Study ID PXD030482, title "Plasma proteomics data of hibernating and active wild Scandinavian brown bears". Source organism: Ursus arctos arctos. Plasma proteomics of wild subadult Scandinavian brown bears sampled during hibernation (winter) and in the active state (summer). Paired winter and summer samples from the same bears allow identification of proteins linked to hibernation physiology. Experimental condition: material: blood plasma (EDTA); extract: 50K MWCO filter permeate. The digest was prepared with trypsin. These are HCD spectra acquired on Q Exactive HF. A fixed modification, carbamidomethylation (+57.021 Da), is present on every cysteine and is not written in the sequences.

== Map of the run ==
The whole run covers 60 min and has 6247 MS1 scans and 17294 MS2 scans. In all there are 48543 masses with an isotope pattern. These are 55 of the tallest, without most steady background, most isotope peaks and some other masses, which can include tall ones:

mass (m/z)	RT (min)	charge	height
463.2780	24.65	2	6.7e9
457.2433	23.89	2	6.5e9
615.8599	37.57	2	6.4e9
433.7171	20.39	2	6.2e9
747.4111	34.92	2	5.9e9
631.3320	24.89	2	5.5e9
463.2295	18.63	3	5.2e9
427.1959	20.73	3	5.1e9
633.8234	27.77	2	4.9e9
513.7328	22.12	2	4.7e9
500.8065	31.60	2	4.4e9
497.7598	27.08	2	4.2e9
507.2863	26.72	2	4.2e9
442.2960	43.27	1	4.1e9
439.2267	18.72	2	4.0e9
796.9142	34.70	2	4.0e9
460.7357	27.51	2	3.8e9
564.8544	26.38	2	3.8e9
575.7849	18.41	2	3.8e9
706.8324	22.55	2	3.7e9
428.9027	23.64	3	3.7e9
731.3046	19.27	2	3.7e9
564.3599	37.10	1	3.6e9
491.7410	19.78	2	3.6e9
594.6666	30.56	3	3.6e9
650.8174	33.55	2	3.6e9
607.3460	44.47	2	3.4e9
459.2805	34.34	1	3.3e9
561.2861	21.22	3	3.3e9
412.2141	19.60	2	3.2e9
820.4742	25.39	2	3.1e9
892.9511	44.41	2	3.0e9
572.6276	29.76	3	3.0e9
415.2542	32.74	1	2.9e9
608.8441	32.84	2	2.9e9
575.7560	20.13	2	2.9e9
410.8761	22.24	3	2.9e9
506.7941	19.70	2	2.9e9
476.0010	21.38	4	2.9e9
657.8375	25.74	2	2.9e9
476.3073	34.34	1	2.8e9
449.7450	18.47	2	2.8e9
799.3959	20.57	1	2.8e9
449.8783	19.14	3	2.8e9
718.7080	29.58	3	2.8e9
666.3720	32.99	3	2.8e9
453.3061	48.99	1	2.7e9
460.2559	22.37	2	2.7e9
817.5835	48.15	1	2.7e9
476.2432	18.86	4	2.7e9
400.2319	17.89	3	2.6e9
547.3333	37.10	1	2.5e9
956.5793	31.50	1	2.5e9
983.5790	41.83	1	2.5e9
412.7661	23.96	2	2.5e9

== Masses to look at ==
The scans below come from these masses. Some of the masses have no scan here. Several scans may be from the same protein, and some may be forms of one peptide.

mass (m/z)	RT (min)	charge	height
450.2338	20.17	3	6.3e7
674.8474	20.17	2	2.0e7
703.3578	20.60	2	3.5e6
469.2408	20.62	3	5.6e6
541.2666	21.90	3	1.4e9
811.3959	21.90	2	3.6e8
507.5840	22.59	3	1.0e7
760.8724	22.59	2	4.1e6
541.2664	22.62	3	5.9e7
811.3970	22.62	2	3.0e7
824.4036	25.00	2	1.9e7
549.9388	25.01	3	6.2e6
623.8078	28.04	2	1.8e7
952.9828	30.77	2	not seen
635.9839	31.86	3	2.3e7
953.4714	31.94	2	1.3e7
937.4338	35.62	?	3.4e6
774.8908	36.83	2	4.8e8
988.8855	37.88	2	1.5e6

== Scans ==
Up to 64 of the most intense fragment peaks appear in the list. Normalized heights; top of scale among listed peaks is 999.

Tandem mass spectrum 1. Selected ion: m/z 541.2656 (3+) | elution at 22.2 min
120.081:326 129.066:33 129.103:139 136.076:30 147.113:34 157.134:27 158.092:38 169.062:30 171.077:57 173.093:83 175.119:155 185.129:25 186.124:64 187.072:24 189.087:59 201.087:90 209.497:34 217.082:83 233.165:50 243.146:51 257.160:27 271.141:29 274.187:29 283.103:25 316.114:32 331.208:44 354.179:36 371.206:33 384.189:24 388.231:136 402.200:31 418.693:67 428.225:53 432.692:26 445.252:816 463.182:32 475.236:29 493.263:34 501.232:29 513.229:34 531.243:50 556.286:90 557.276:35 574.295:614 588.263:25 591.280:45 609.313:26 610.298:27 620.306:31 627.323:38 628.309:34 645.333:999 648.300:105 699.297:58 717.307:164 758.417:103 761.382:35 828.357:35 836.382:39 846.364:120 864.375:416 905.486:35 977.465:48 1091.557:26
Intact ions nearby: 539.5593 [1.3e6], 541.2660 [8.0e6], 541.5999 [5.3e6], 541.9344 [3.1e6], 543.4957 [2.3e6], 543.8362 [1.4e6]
Peak identities:
* 120.08 = F immonium
* 157.13 = internal IA-CO
* 158.09 = y1-NH3
* 169.06 = internal EG-H2O
* 173.09 = internal AE-CO
* 175.12 = y1
* 185.13 = internal IA
* 186.12 = internal GK
* 187.07 = internal EG
* 189.09 = a2
* 201.09 = internal AE
* 217.08 = b2
* 257.16 = y2-NH3
* 271.14 = internal GGGV
* 274.19 = y2
* 316.11 = internal EGE
* 331.21 = y3
* 371.21 = y4-NH3
* 384.19 = b4-H2O
* 388.23 = y4
* 402.20 = b4
* 428.23 = y5-NH3
* 432.69 = b8++
* 445.25 = y5
* 463.18 = internal EGEF
* 513.23 = b5-H2O
* 531.24 = b5
* 556.29 = y6-H2O
* 574.30 = y6
* 588.26 = b6
* 627.32 = y7-H2O
* 628.31 = y7-NH3
* 645.33 = y7
* 699.30 = b7-H2O
* 717.31 = b7
* 758.42 = y8
* 836.38 = a8
* 846.36 = b8-H2O
* 864.38 = b8
* 905.49 = y9
* 977.47 = b9
* 1091.56 = y11
Peptide call: TDGKEGEFIAEGGGVR
Match confidence: 99%
From: Fibrinogen alpha chain (A0A452RFM8, Ursus americanus)

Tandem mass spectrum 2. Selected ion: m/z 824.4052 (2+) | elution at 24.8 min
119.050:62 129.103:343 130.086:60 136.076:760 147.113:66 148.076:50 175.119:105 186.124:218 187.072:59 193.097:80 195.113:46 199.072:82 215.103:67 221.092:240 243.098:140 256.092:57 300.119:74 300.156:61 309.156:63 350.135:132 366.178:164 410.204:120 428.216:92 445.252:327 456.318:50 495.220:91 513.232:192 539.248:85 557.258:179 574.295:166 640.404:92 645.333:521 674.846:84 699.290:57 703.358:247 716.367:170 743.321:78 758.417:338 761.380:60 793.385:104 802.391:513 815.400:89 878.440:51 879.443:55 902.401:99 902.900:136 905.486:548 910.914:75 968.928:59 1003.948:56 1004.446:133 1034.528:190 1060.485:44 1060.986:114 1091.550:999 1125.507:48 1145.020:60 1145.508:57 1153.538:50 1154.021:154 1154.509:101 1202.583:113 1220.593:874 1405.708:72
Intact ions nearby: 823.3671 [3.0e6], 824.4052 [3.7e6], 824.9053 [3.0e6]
Relative to scan 1, the neutral mass is about 26.02 Da heavier. Shared peaks include scan 1's y1, y5, y6, y7, y8, y9 and y11. Moved by the same mass: that scan's b2 to 243.10, b4 to 428.22, b5 to 557.26, b7 to 743.32.
Peak identities:
* 175.12 = y1
* 186.12 = internal GK
* 187.07 = internal EG
* 215.10 = a2
* 243.10 = b2
* 300.12 = b3
* 410.20 = b4-H2O
* 428.22 = b4
* 445.25 = y5
* 539.25 = b5-H2O
* 557.26 = b5
* 574.30 = y6
* 645.33 = y7
* 674.85 = y13++
* 703.36 = y14++
* 743.32 = b7
* 758.42 = y8
* 815.40 = p-H2O++
* 905.49 = y9
* 1034.53 = y10
* 1091.55 = y11
* 1202.58 = y12-H2O
* 1220.59 = y12
* 1405.71 = y14
Peptide call: (+26.02)-TDGKEGEFIAEGGGVR
Match confidence: 85%
From: Fibrinogen alpha chain (A0A452RFM8, Ursus americanus)

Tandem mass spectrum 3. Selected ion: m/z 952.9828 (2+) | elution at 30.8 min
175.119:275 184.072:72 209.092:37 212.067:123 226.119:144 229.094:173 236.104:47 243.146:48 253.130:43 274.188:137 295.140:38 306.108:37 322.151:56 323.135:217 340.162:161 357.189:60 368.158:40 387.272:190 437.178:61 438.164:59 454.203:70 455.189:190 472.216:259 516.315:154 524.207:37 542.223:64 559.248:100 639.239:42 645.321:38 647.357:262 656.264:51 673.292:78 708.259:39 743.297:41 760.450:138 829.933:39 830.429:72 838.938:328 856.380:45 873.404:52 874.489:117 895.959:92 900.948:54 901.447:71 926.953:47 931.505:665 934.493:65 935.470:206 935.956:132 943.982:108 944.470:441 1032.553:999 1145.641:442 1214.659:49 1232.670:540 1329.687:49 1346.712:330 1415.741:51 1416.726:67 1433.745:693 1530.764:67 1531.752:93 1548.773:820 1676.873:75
Peak identities:
* 175.12 = y1
* 212.07 = b2-NH3
* 229.09 = b2
* 243.15 = internal NK
* 274.19 = y2
* 340.16 = b3-NH3
* 357.19 = b3
* 387.27 = y3
* 454.20 = b4-H2O
* 455.19 = b4-NH3
* 472.22 = b4
* 516.32 = y4
* 542.22 = b5-NH3
* 559.25 = b5
* 647.36 = y5
* 656.26 = b6-NH3
* 673.29 = b6
* 743.30 = b7-NH3
* 829.93 = y15-H2O++
* 830.43 = y15-NH3++
* 838.94 = y15++
* 856.38 = b8-NH3
* 873.40 = b8
* 874.49 = y7
* 895.96 = y16++
* 931.51 = y8
* 943.98 = p-H2O++
* 944.47 = p-NH3++
* 1032.55 = y9
* 1145.64 = y10
* 1214.66 = y11-H2O
* 1232.67 = y11
* 1329.69 = y12-NH3
* 1346.71 = y12
* 1415.74 = y13-H2O
* 1416.73 = y13-NH3
* 1433.75 = y13
* 1530.76 = y14-H2O
* 1531.75 = y14-NH3
* 1548.77 = y14
* 1676.87 = y15
Peptide call: NNKDSNSLTGNIMEIVR
Match confidence: 99%
From: Fibrinogen alpha chain (A0A452RFM8, Ursus americanus)

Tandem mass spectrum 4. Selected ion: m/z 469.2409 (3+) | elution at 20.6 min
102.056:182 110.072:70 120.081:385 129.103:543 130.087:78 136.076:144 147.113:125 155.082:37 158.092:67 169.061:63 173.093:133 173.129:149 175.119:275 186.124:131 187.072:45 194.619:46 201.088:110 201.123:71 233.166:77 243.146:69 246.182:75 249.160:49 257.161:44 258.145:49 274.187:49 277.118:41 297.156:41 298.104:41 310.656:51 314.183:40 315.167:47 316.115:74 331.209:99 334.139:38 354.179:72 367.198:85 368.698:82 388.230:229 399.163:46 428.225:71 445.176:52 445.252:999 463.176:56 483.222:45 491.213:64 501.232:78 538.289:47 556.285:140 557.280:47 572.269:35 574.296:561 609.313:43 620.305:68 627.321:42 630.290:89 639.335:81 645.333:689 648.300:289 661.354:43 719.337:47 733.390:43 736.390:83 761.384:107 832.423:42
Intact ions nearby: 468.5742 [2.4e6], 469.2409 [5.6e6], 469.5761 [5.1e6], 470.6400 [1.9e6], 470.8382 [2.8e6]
Compared with scan 1, this peptide measures about 216.07 Da lighter. Recurring here: that scan's y1, y2, y3, y4, y5, y6 and y7. Moved by the same mass: that scan's b4 to 186.12 (b2 here), b5 to 315.17 (b3 here), b7 to 501.23 (b5 here), b8 to 648.30 (b6 here), b9 to 761.38 (b7 here).
Peak identities:
* 102.06 = E immonium
* 120.08 = F immonium
* 158.09 = y1-NH3
* 169.06 = internal EG-H2O
* 173.09 = internal AE-CO
* 175.12 = y1
* 186.12 = b2
* 187.07 = internal EG
* 194.62 = y4++
* 201.09 = internal AE
* 257.16 = y2-NH3
* 258.15 = internal KE
* 274.19 = y2
* 277.12 = internal EF
* 297.16 = b3-H2O
* 298.10 = internal EGE-H2O
* 314.18 = y3-NH3
* 315.17 = b3
* 316.12 = internal EGE
* 331.21 = y3
* 334.14 = internal GEF
* 354.18 = b4-H2O
* 388.23 = y4
* 428.23 = y5-NH3
* 445.25 = y5
* 483.22 = b5-H2O
* 501.23 = b5
* 556.29 = y6-H2O
* 574.30 = y6
* 620.31 = a6
* 627.32 = y7-H2O
* 630.29 = b6-H2O
* 645.33 = y7
* 648.30 = b6
* 733.39 = a7
* 761.38 = b7
* 832.42 = b8
Peptide call: GKEGEFIAEGGGVR
Match confidence: 99%
From: Fibrinogen alpha chain (A0A452RFM8, Ursus americanus)

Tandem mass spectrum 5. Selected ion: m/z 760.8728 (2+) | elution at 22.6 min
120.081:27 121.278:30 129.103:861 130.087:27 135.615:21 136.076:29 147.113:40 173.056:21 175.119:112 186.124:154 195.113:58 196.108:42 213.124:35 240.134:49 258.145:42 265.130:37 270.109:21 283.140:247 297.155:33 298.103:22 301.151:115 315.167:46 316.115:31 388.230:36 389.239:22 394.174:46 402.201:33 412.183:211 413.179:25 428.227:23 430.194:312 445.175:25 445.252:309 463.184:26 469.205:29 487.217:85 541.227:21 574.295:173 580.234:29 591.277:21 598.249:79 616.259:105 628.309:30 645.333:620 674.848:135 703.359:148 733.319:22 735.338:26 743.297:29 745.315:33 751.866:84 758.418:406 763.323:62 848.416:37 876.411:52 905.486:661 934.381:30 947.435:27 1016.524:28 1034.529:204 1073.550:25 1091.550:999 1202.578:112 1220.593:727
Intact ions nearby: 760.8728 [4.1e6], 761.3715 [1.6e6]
Relative to scan 1, the neutral mass is about 101.04 Da lighter. The peaks in common include scan 1's y1, y4, y5, y6, y7, y8, y9 and y11. Moved by the same mass: that scan's b4 to 301.15 (b3 here), b5 to 430.19 (b4 here), b6 to 487.22 (b5 here), b7 to 616.26 (b6 here), b8 to 763.32 (b7 here).
Peak identities:
* 120.08 = F immonium
* 173.06 = b2
* 175.12 = y1
* 186.12 = internal GK
* 240.13 = internal KE-H2O
* 258.15 = internal KE
* 283.14 = b3-H2O
* 297.16 = internal GKE-H2O
* 298.10 = internal EGE-H2O
* 301.15 = b3
* 315.17 = internal GKE
* 316.12 = internal EGE
* 388.23 = y4
* 402.20 = a4
* 412.18 = b4-H2O
* 428.23 = y5-NH3
* 430.19 = b4
* 445.25 = y5
* 463.18 = internal EGEF
* 469.21 = b5-H2O
* 487.22 = b5
* 574.30 = y6
* 598.25 = b6-H2O
* 616.26 = b6
* 628.31 = y7-NH3
* 645.33 = y7
* 674.85 = y13++
* 703.36 = y14++
* 745.32 = b7-H2O
* 751.87 = p-H2O++
* 758.42 = y8
* 763.32 = b7
* 848.42 = a8
* 876.41 = b8
* 905.49 = y9
* 1016.52 = y10-H2O
* 1034.53 = y10
* 1091.55 = y11
* 1202.58 = y12-H2O
* 1220.59 = y12
Peptide call: DGKEGEFIAEGGGVR
Match confidence: 99%
From: Fibrinogen alpha chain (A0A452RFM8, Ursus americanus)

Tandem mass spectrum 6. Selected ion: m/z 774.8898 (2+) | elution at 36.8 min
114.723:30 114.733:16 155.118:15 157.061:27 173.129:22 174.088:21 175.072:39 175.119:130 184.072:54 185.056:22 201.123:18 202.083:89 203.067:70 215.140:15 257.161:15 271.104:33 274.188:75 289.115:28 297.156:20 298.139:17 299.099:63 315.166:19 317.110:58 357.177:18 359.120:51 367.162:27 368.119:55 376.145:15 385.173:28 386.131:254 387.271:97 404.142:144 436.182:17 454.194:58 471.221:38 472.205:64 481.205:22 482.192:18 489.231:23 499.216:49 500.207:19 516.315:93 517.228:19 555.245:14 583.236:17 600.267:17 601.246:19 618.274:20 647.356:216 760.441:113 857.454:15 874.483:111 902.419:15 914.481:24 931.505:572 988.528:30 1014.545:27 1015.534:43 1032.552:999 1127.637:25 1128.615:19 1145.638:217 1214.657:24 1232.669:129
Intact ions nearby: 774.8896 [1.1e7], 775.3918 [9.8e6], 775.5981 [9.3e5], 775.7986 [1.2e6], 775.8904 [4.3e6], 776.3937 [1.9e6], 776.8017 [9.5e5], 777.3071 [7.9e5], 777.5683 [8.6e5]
Against scan 3, this peptide measures about 356.19 Da lighter. Shared peaks include that scan's y3, y4, y5, y7, y8, y9, y10 and y11. Moved by the same mass: scan 3's b5 to 203.07 (b2 here), b6 to 317.11 (b3 here), b8 to 517.23 (b5 here).
Peak identities:
* 173.13 = internal SL-CO
* 174.09 = internal SN-CO
* 175.07 = a2
* 175.12 = y1
* 184.07 = internal SN-H2O
* 185.06 = b2-H2O
* 201.12 = internal SL
* 202.08 = internal SN
* 203.07 = b2
* 215.14 = internal LT
* 257.16 = y2-NH3
* 274.19 = y2
* 289.12 = a3
* 297.16 = internal NSL-H2O
* 299.10 = b3-H2O
* 315.17 = internal NSL
* 317.11 = b3
* 376.15 = a4
* 386.13 = b4-H2O
* 387.27 = y3
* 404.14 = b4
* 489.23 = a5
* 499.22 = b5-H2O
* 516.32 = y4
* 517.23 = b5
* 600.27 = b6-H2O
* 601.25 = b6-NH3
* 618.27 = b6
* 647.36 = y5
* 760.44 = y6
* 857.45 = y7-NH3
* 874.48 = y7
* 902.42 = b9
* 914.48 = y8-NH3
* 931.51 = y8
* 1014.55 = y9-H2O
* 1015.53 = y9-NH3
* 1032.55 = y9
* 1127.64 = y10-H2O
* 1128.62 = y10-NH3
* 1145.64 = y10
* 1214.66 = y11-H2O
* 1232.67 = y11
Peptide call: DSNSLTGNIMEIVR
Match confidence: 99%
From: Fibrinogen alpha chain (A0A452RFM8, Ursus americanus)

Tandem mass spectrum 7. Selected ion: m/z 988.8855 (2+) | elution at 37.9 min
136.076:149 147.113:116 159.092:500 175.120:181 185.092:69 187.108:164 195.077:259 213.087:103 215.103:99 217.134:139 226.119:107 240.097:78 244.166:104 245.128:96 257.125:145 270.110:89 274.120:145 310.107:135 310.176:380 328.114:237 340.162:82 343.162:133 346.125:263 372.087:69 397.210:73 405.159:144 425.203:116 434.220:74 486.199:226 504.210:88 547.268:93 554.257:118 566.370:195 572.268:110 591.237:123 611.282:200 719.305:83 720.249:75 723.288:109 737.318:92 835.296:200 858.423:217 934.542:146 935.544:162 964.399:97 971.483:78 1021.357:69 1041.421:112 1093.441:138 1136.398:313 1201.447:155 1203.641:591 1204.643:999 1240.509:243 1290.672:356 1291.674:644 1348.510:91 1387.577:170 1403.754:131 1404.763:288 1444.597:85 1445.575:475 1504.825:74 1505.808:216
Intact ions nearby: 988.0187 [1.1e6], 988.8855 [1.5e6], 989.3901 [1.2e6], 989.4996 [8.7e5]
Peak identities:
* 136.08 = Y immonium
* 147.11 = y1
* 159.09 = W immonium
* 213.09 = b2-H2O
* 310.18 = y2
* 328.11 = b3-H2O
* 346.13 = b3
* 405.16 = internal PFC
* 425.20 = y3
* 591.24 = internal WPFC
* 611.28 = y4
* 723.29 = y11++
* 1041.42 = y8
* 1201.45 = y9
* 1348.51 = y10
* 1445.58 = y11
Peptide call: ETDWPFCADEDWN(+0.98)YK
Match confidence: 99%
From: Fibrinogen alpha chain (A0A452RFM8, Ursus americanus)

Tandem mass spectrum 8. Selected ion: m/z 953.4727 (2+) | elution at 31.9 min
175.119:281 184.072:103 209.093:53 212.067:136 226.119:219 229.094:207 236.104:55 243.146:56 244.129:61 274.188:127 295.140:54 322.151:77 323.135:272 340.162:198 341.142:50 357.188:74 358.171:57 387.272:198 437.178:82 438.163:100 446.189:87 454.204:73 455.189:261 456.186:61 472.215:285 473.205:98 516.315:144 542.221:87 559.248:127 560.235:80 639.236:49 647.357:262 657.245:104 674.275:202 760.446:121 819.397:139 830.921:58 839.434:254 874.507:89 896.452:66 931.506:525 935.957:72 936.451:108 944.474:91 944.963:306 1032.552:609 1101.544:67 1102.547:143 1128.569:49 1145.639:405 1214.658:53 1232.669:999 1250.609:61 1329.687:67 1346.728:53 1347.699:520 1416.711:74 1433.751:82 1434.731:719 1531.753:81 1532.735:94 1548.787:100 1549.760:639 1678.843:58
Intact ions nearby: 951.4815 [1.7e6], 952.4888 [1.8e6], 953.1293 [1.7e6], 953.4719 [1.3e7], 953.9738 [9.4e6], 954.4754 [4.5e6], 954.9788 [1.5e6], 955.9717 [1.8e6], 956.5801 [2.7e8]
Against scan 3, this peptide measures about 0.98 Da heavier. Shared peaks include that scan's y2, y3, y4, y5, y8, y9, y10 and y11. Shifted by that mass, divided by the ion's charge: scan 3's b6 to 674.28, y12 to 1347.70, y13 to 1434.73, y14 to 1549.76, y15++ to 839.43.
Peak identities:
* 175.12 = y1
* 212.07 = b2-NH3
* 229.09 = b2
* 243.15 = internal NK
* 244.13 = internal KD
* 274.19 = y2
* 340.16 = b3-NH3
* 357.19 = b3
* 358.17 = internal NKD
* 387.27 = y3
* 446.19 = internal KDSN(+0.98)
* 454.20 = b4-H2O
* 455.19 = b4-NH3
* 472.22 = b4
* 516.32 = y4
* 542.22 = b5-NH3
* 559.25 = b5
* 647.36 = y5
* 657.25 = b6-NH3
* 674.28 = b6
* 760.45 = y6
* 830.92 = y15-NH3++
* 839.43 = y15++
* 896.45 = y16++
* 931.51 = y8
* 944.47 = p-H2O++
* 944.96 = p-NH3++
* 1032.55 = y9
* 1145.64 = y10
* 1214.66 = y11-H2O
* 1232.67 = y11
* 1329.69 = y12-H2O
* 1347.70 = y12
* 1416.71 = y13-H2O
* 1434.73 = y13
* 1531.75 = y14-H2O
* 1532.74 = y14-NH3
* 1549.76 = y14
Peptide call: NNKDSN(+0.98)SLTGNIMEIVR
Match confidence: 98%
From: Fibrinogen alpha chain (A0A452RFM8, Ursus americanus)

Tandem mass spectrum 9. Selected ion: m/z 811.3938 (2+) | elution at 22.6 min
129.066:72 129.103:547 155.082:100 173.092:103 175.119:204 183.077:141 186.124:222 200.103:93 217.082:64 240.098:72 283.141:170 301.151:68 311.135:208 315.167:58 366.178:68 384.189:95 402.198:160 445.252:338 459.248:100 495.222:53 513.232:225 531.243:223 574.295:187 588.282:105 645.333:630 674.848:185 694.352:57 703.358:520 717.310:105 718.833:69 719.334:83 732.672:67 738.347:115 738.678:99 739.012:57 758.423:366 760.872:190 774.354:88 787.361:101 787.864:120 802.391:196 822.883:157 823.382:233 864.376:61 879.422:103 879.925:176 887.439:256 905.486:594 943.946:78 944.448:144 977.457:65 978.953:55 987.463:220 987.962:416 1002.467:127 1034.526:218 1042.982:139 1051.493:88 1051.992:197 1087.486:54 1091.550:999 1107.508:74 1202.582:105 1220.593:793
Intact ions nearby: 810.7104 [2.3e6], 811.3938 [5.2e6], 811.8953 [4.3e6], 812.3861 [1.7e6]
The same neutral mass as scan 1, at another charge and at about the same time. Shared peaks include scan 1's b9, y1, y5, y6, y7, y8, y9 and y11.
Peak identities:
* 175.12 = y1
* 186.12 = internal GK
* 217.08 = b2
* 301.15 = internal DGK
* 315.17 = internal GKE
* 384.19 = b4-H2O
* 402.20 = b4
* 445.25 = y5
* 513.23 = b5-H2O
* 531.24 = b5
* 574.30 = y6
* 645.33 = y7
* 674.85 = y13++
* 694.35 = y14-H2O++
* 703.36 = y14++
* 717.31 = b7
* 758.42 = y8
* 760.87 = y15++
* 802.39 = p-H2O++
* 864.38 = b8
* 905.49 = y9
* 977.46 = b9
* 1034.53 = y10
* 1091.55 = y11
* 1202.58 = y12-H2O
* 1220.59 = y12
Peptide call: TDGKEGEFIAEGGGVR
Match confidence: 99%
From: Fibrinogen alpha chain (A0A452RFM8, Ursus americanus)

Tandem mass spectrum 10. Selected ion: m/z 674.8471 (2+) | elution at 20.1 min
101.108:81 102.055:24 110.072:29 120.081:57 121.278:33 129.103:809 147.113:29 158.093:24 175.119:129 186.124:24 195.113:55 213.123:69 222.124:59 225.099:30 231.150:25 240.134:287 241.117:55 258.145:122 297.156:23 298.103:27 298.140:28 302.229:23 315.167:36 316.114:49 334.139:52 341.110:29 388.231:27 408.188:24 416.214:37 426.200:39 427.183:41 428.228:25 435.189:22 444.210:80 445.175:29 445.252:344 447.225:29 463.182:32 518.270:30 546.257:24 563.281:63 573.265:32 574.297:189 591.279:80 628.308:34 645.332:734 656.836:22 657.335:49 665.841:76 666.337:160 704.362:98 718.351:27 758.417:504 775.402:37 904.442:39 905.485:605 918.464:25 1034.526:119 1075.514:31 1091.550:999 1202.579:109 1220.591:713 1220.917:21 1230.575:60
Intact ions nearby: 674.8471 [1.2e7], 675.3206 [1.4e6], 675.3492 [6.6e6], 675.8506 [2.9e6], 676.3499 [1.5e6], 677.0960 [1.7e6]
Against scan 4, the neutral mass is about 57.02 Da lighter. Shared peaks include that scan's y1, y4, y5, y6 and y7. Moved by the same mass: that scan's b3 to 258.15 (b2 here), b5 to 444.21 (b4 here), b6 to 591.28 (b5 here), b7 to 704.36 (b6 here), b8 to 775.40 (b7 here).
Peak identities:
* 101.11 = a1
* 102.06 = E immonium
* 120.08 = F immonium
* 158.09 = y1-NH3
* 175.12 = y1
* 240.13 = b2-H2O
* 241.12 = b2-NH3
* 258.15 = b2
* 297.16 = b3-H2O
* 298.10 = internal EGE-H2O
* 298.14 = b3-NH3
* 315.17 = b3
* 316.11 = internal EGE
* 334.14 = internal GEF
* 388.23 = y4
* 416.21 = a4
* 426.20 = b4-H2O
* 427.18 = b4-NH3
* 428.23 = y5-NH3
* 444.21 = b4
* 445.25 = y5
* 447.23 = internal GEFI
* 463.18 = internal EGEF
* 563.28 = a5
* 573.27 = b5-H2O
* 574.30 = y6
* 591.28 = b5
* 628.31 = y7-NH3
* 645.33 = y7
* 665.84 = p-H2O++
* 666.34 = p-NH3++
* 704.36 = b6
* 758.42 = y8
* 775.40 = b7
* 904.44 = b8
* 905.49 = y9
* 1034.53 = y10
* 1075.51 = b11
* 1091.55 = y11
* 1202.58 = y12-H2O
* 1220.59 = y12
Peptide call: KEGEFIAEGGGVR
Match confidence: 99%
From: Fibrinogen alpha chain (A0A452RFM8, Ursus americanus)

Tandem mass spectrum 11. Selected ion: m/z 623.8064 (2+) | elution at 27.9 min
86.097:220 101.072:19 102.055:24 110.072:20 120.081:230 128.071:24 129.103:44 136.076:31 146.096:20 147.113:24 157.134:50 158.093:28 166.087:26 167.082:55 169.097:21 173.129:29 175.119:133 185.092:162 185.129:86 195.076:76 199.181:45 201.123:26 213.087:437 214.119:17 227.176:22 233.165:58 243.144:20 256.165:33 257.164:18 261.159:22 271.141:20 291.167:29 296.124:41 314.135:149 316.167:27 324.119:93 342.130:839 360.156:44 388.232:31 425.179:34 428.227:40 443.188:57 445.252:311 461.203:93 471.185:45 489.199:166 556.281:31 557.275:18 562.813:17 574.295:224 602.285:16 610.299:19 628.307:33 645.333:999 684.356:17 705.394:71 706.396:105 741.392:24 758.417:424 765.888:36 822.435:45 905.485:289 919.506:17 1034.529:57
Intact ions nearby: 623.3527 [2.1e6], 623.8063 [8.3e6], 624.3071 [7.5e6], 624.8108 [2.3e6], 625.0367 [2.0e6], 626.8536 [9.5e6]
Compared with scan 2, this peptide measures about 401.20 Da lighter. Shared peaks include that scan's y1, y5, y6, y7, y8, y9 and y10. Shifted by that mass: scan 2's b7 to 342.13 (b3 here).
Peak identities:
* 86.10 = L/I immonium
* 102.06 = E immonium
* 120.08 = F immonium
* 128.07 = a1
* 157.13 = internal IA-CO
* 158.09 = y1-NH3
* 175.12 = y1
* 185.09 = a2
* 185.13 = internal IA
* 195.08 = b2-H2O
* 213.09 = b2
* 214.12 = internal GGV
* 233.17 = internal FI-CO
* 257.16 = y2-NH3
* 261.16 = internal FI
* 271.14 = internal GGGV
* 314.14 = a3
* 324.12 = b3-H2O
* 342.13 = b3
* 388.23 = y4
* 428.23 = y5-NH3
* 445.25 = y5
* 461.20 = a4
* 471.19 = b4-H2O
* 489.20 = b4
* 556.28 = y6-H2O
* 574.30 = y6
* 602.29 = b5
* 628.31 = y7-NH3
* 645.33 = y7
* 741.39 = y8-NH3
* 758.42 = y8
* 905.49 = y9
* 1034.53 = y10
Peptide call: (+26.02)-EGEFIAEGGGVR
Match confidence: 90%
From: Fibrinogen alpha chain (A0A452RFM8, Ursus americanus)

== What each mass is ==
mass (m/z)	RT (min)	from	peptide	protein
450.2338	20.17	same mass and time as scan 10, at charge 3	KEGEFIAEGGGVR	Fibrinogen alpha chain (A0A452RFM8)
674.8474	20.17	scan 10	KEGEFIAEGGGVR	Fibrinogen alpha chain (A0A452RFM8)
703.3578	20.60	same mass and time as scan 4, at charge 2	GKEGEFIAEGGGVR	Fibrinogen alpha chain (A0A452RFM8)
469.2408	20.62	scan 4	GKEGEFIAEGGGVR	Fibrinogen alpha chain (A0A452RFM8)
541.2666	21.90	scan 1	TDGKEGEFIAEGGGVR	Fibrinogen alpha chain (A0A452RFM8)
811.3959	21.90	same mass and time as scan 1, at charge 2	TDGKEGEFIAEGGGVR	Fibrinogen alpha chain (A0A452RFM8)
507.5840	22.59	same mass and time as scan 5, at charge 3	DGKEGEFIAEGGGVR	Fibrinogen alpha chain (A0A452RFM8)
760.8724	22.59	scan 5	DGKEGEFIAEGGGVR	Fibrinogen alpha chain (A0A452RFM8)
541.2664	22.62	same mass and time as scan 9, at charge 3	TDGKEGEFIAEGGGVR	Fibrinogen alpha chain (A0A452RFM8)
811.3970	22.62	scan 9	TDGKEGEFIAEGGGVR	Fibrinogen alpha chain (A0A452RFM8)
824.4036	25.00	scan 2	(+26.02)-TDGKEGEFIAEGGGVR	Fibrinogen alpha chain (A0A452RFM8)
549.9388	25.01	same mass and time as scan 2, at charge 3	(+26.02)-TDGKEGEFIAEGGGVR	Fibrinogen alpha chain (A0A452RFM8)
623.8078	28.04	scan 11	(+26.02)-EGEFIAEGGGVR	Fibrinogen alpha chain (A0A452RFM8)
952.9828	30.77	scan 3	NNKDSNSLTGNIMEIVR	Fibrinogen alpha chain (A0A452RFM8)
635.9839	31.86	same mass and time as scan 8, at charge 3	NNKDSN(+0.98)SLTGNIMEIVR	Fibrinogen alpha chain (A0A452RFM8)
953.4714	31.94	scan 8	NNKDSN(+0.98)SLTGNIMEIVR	Fibrinogen alpha chain (A0A452RFM8)
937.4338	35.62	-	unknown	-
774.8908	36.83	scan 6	DSNSLTGNIMEIVR	Fibrinogen alpha chain (A0A452RFM8)
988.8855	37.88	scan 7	ETDWPFCADEDWN(+0.98)YK	Fibrinogen alpha chain (A0A452RFM8)

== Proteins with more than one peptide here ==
- Scans 1, 2, 3, 4, 5, 6, 7, 8, 9, 10 and 11: 8 peptides of Fibrinogen alpha chain (A0A452RFM8, Ursus americanus). These scans cover residues 20-35, 49-63 and 98-114 of its 1064 residues.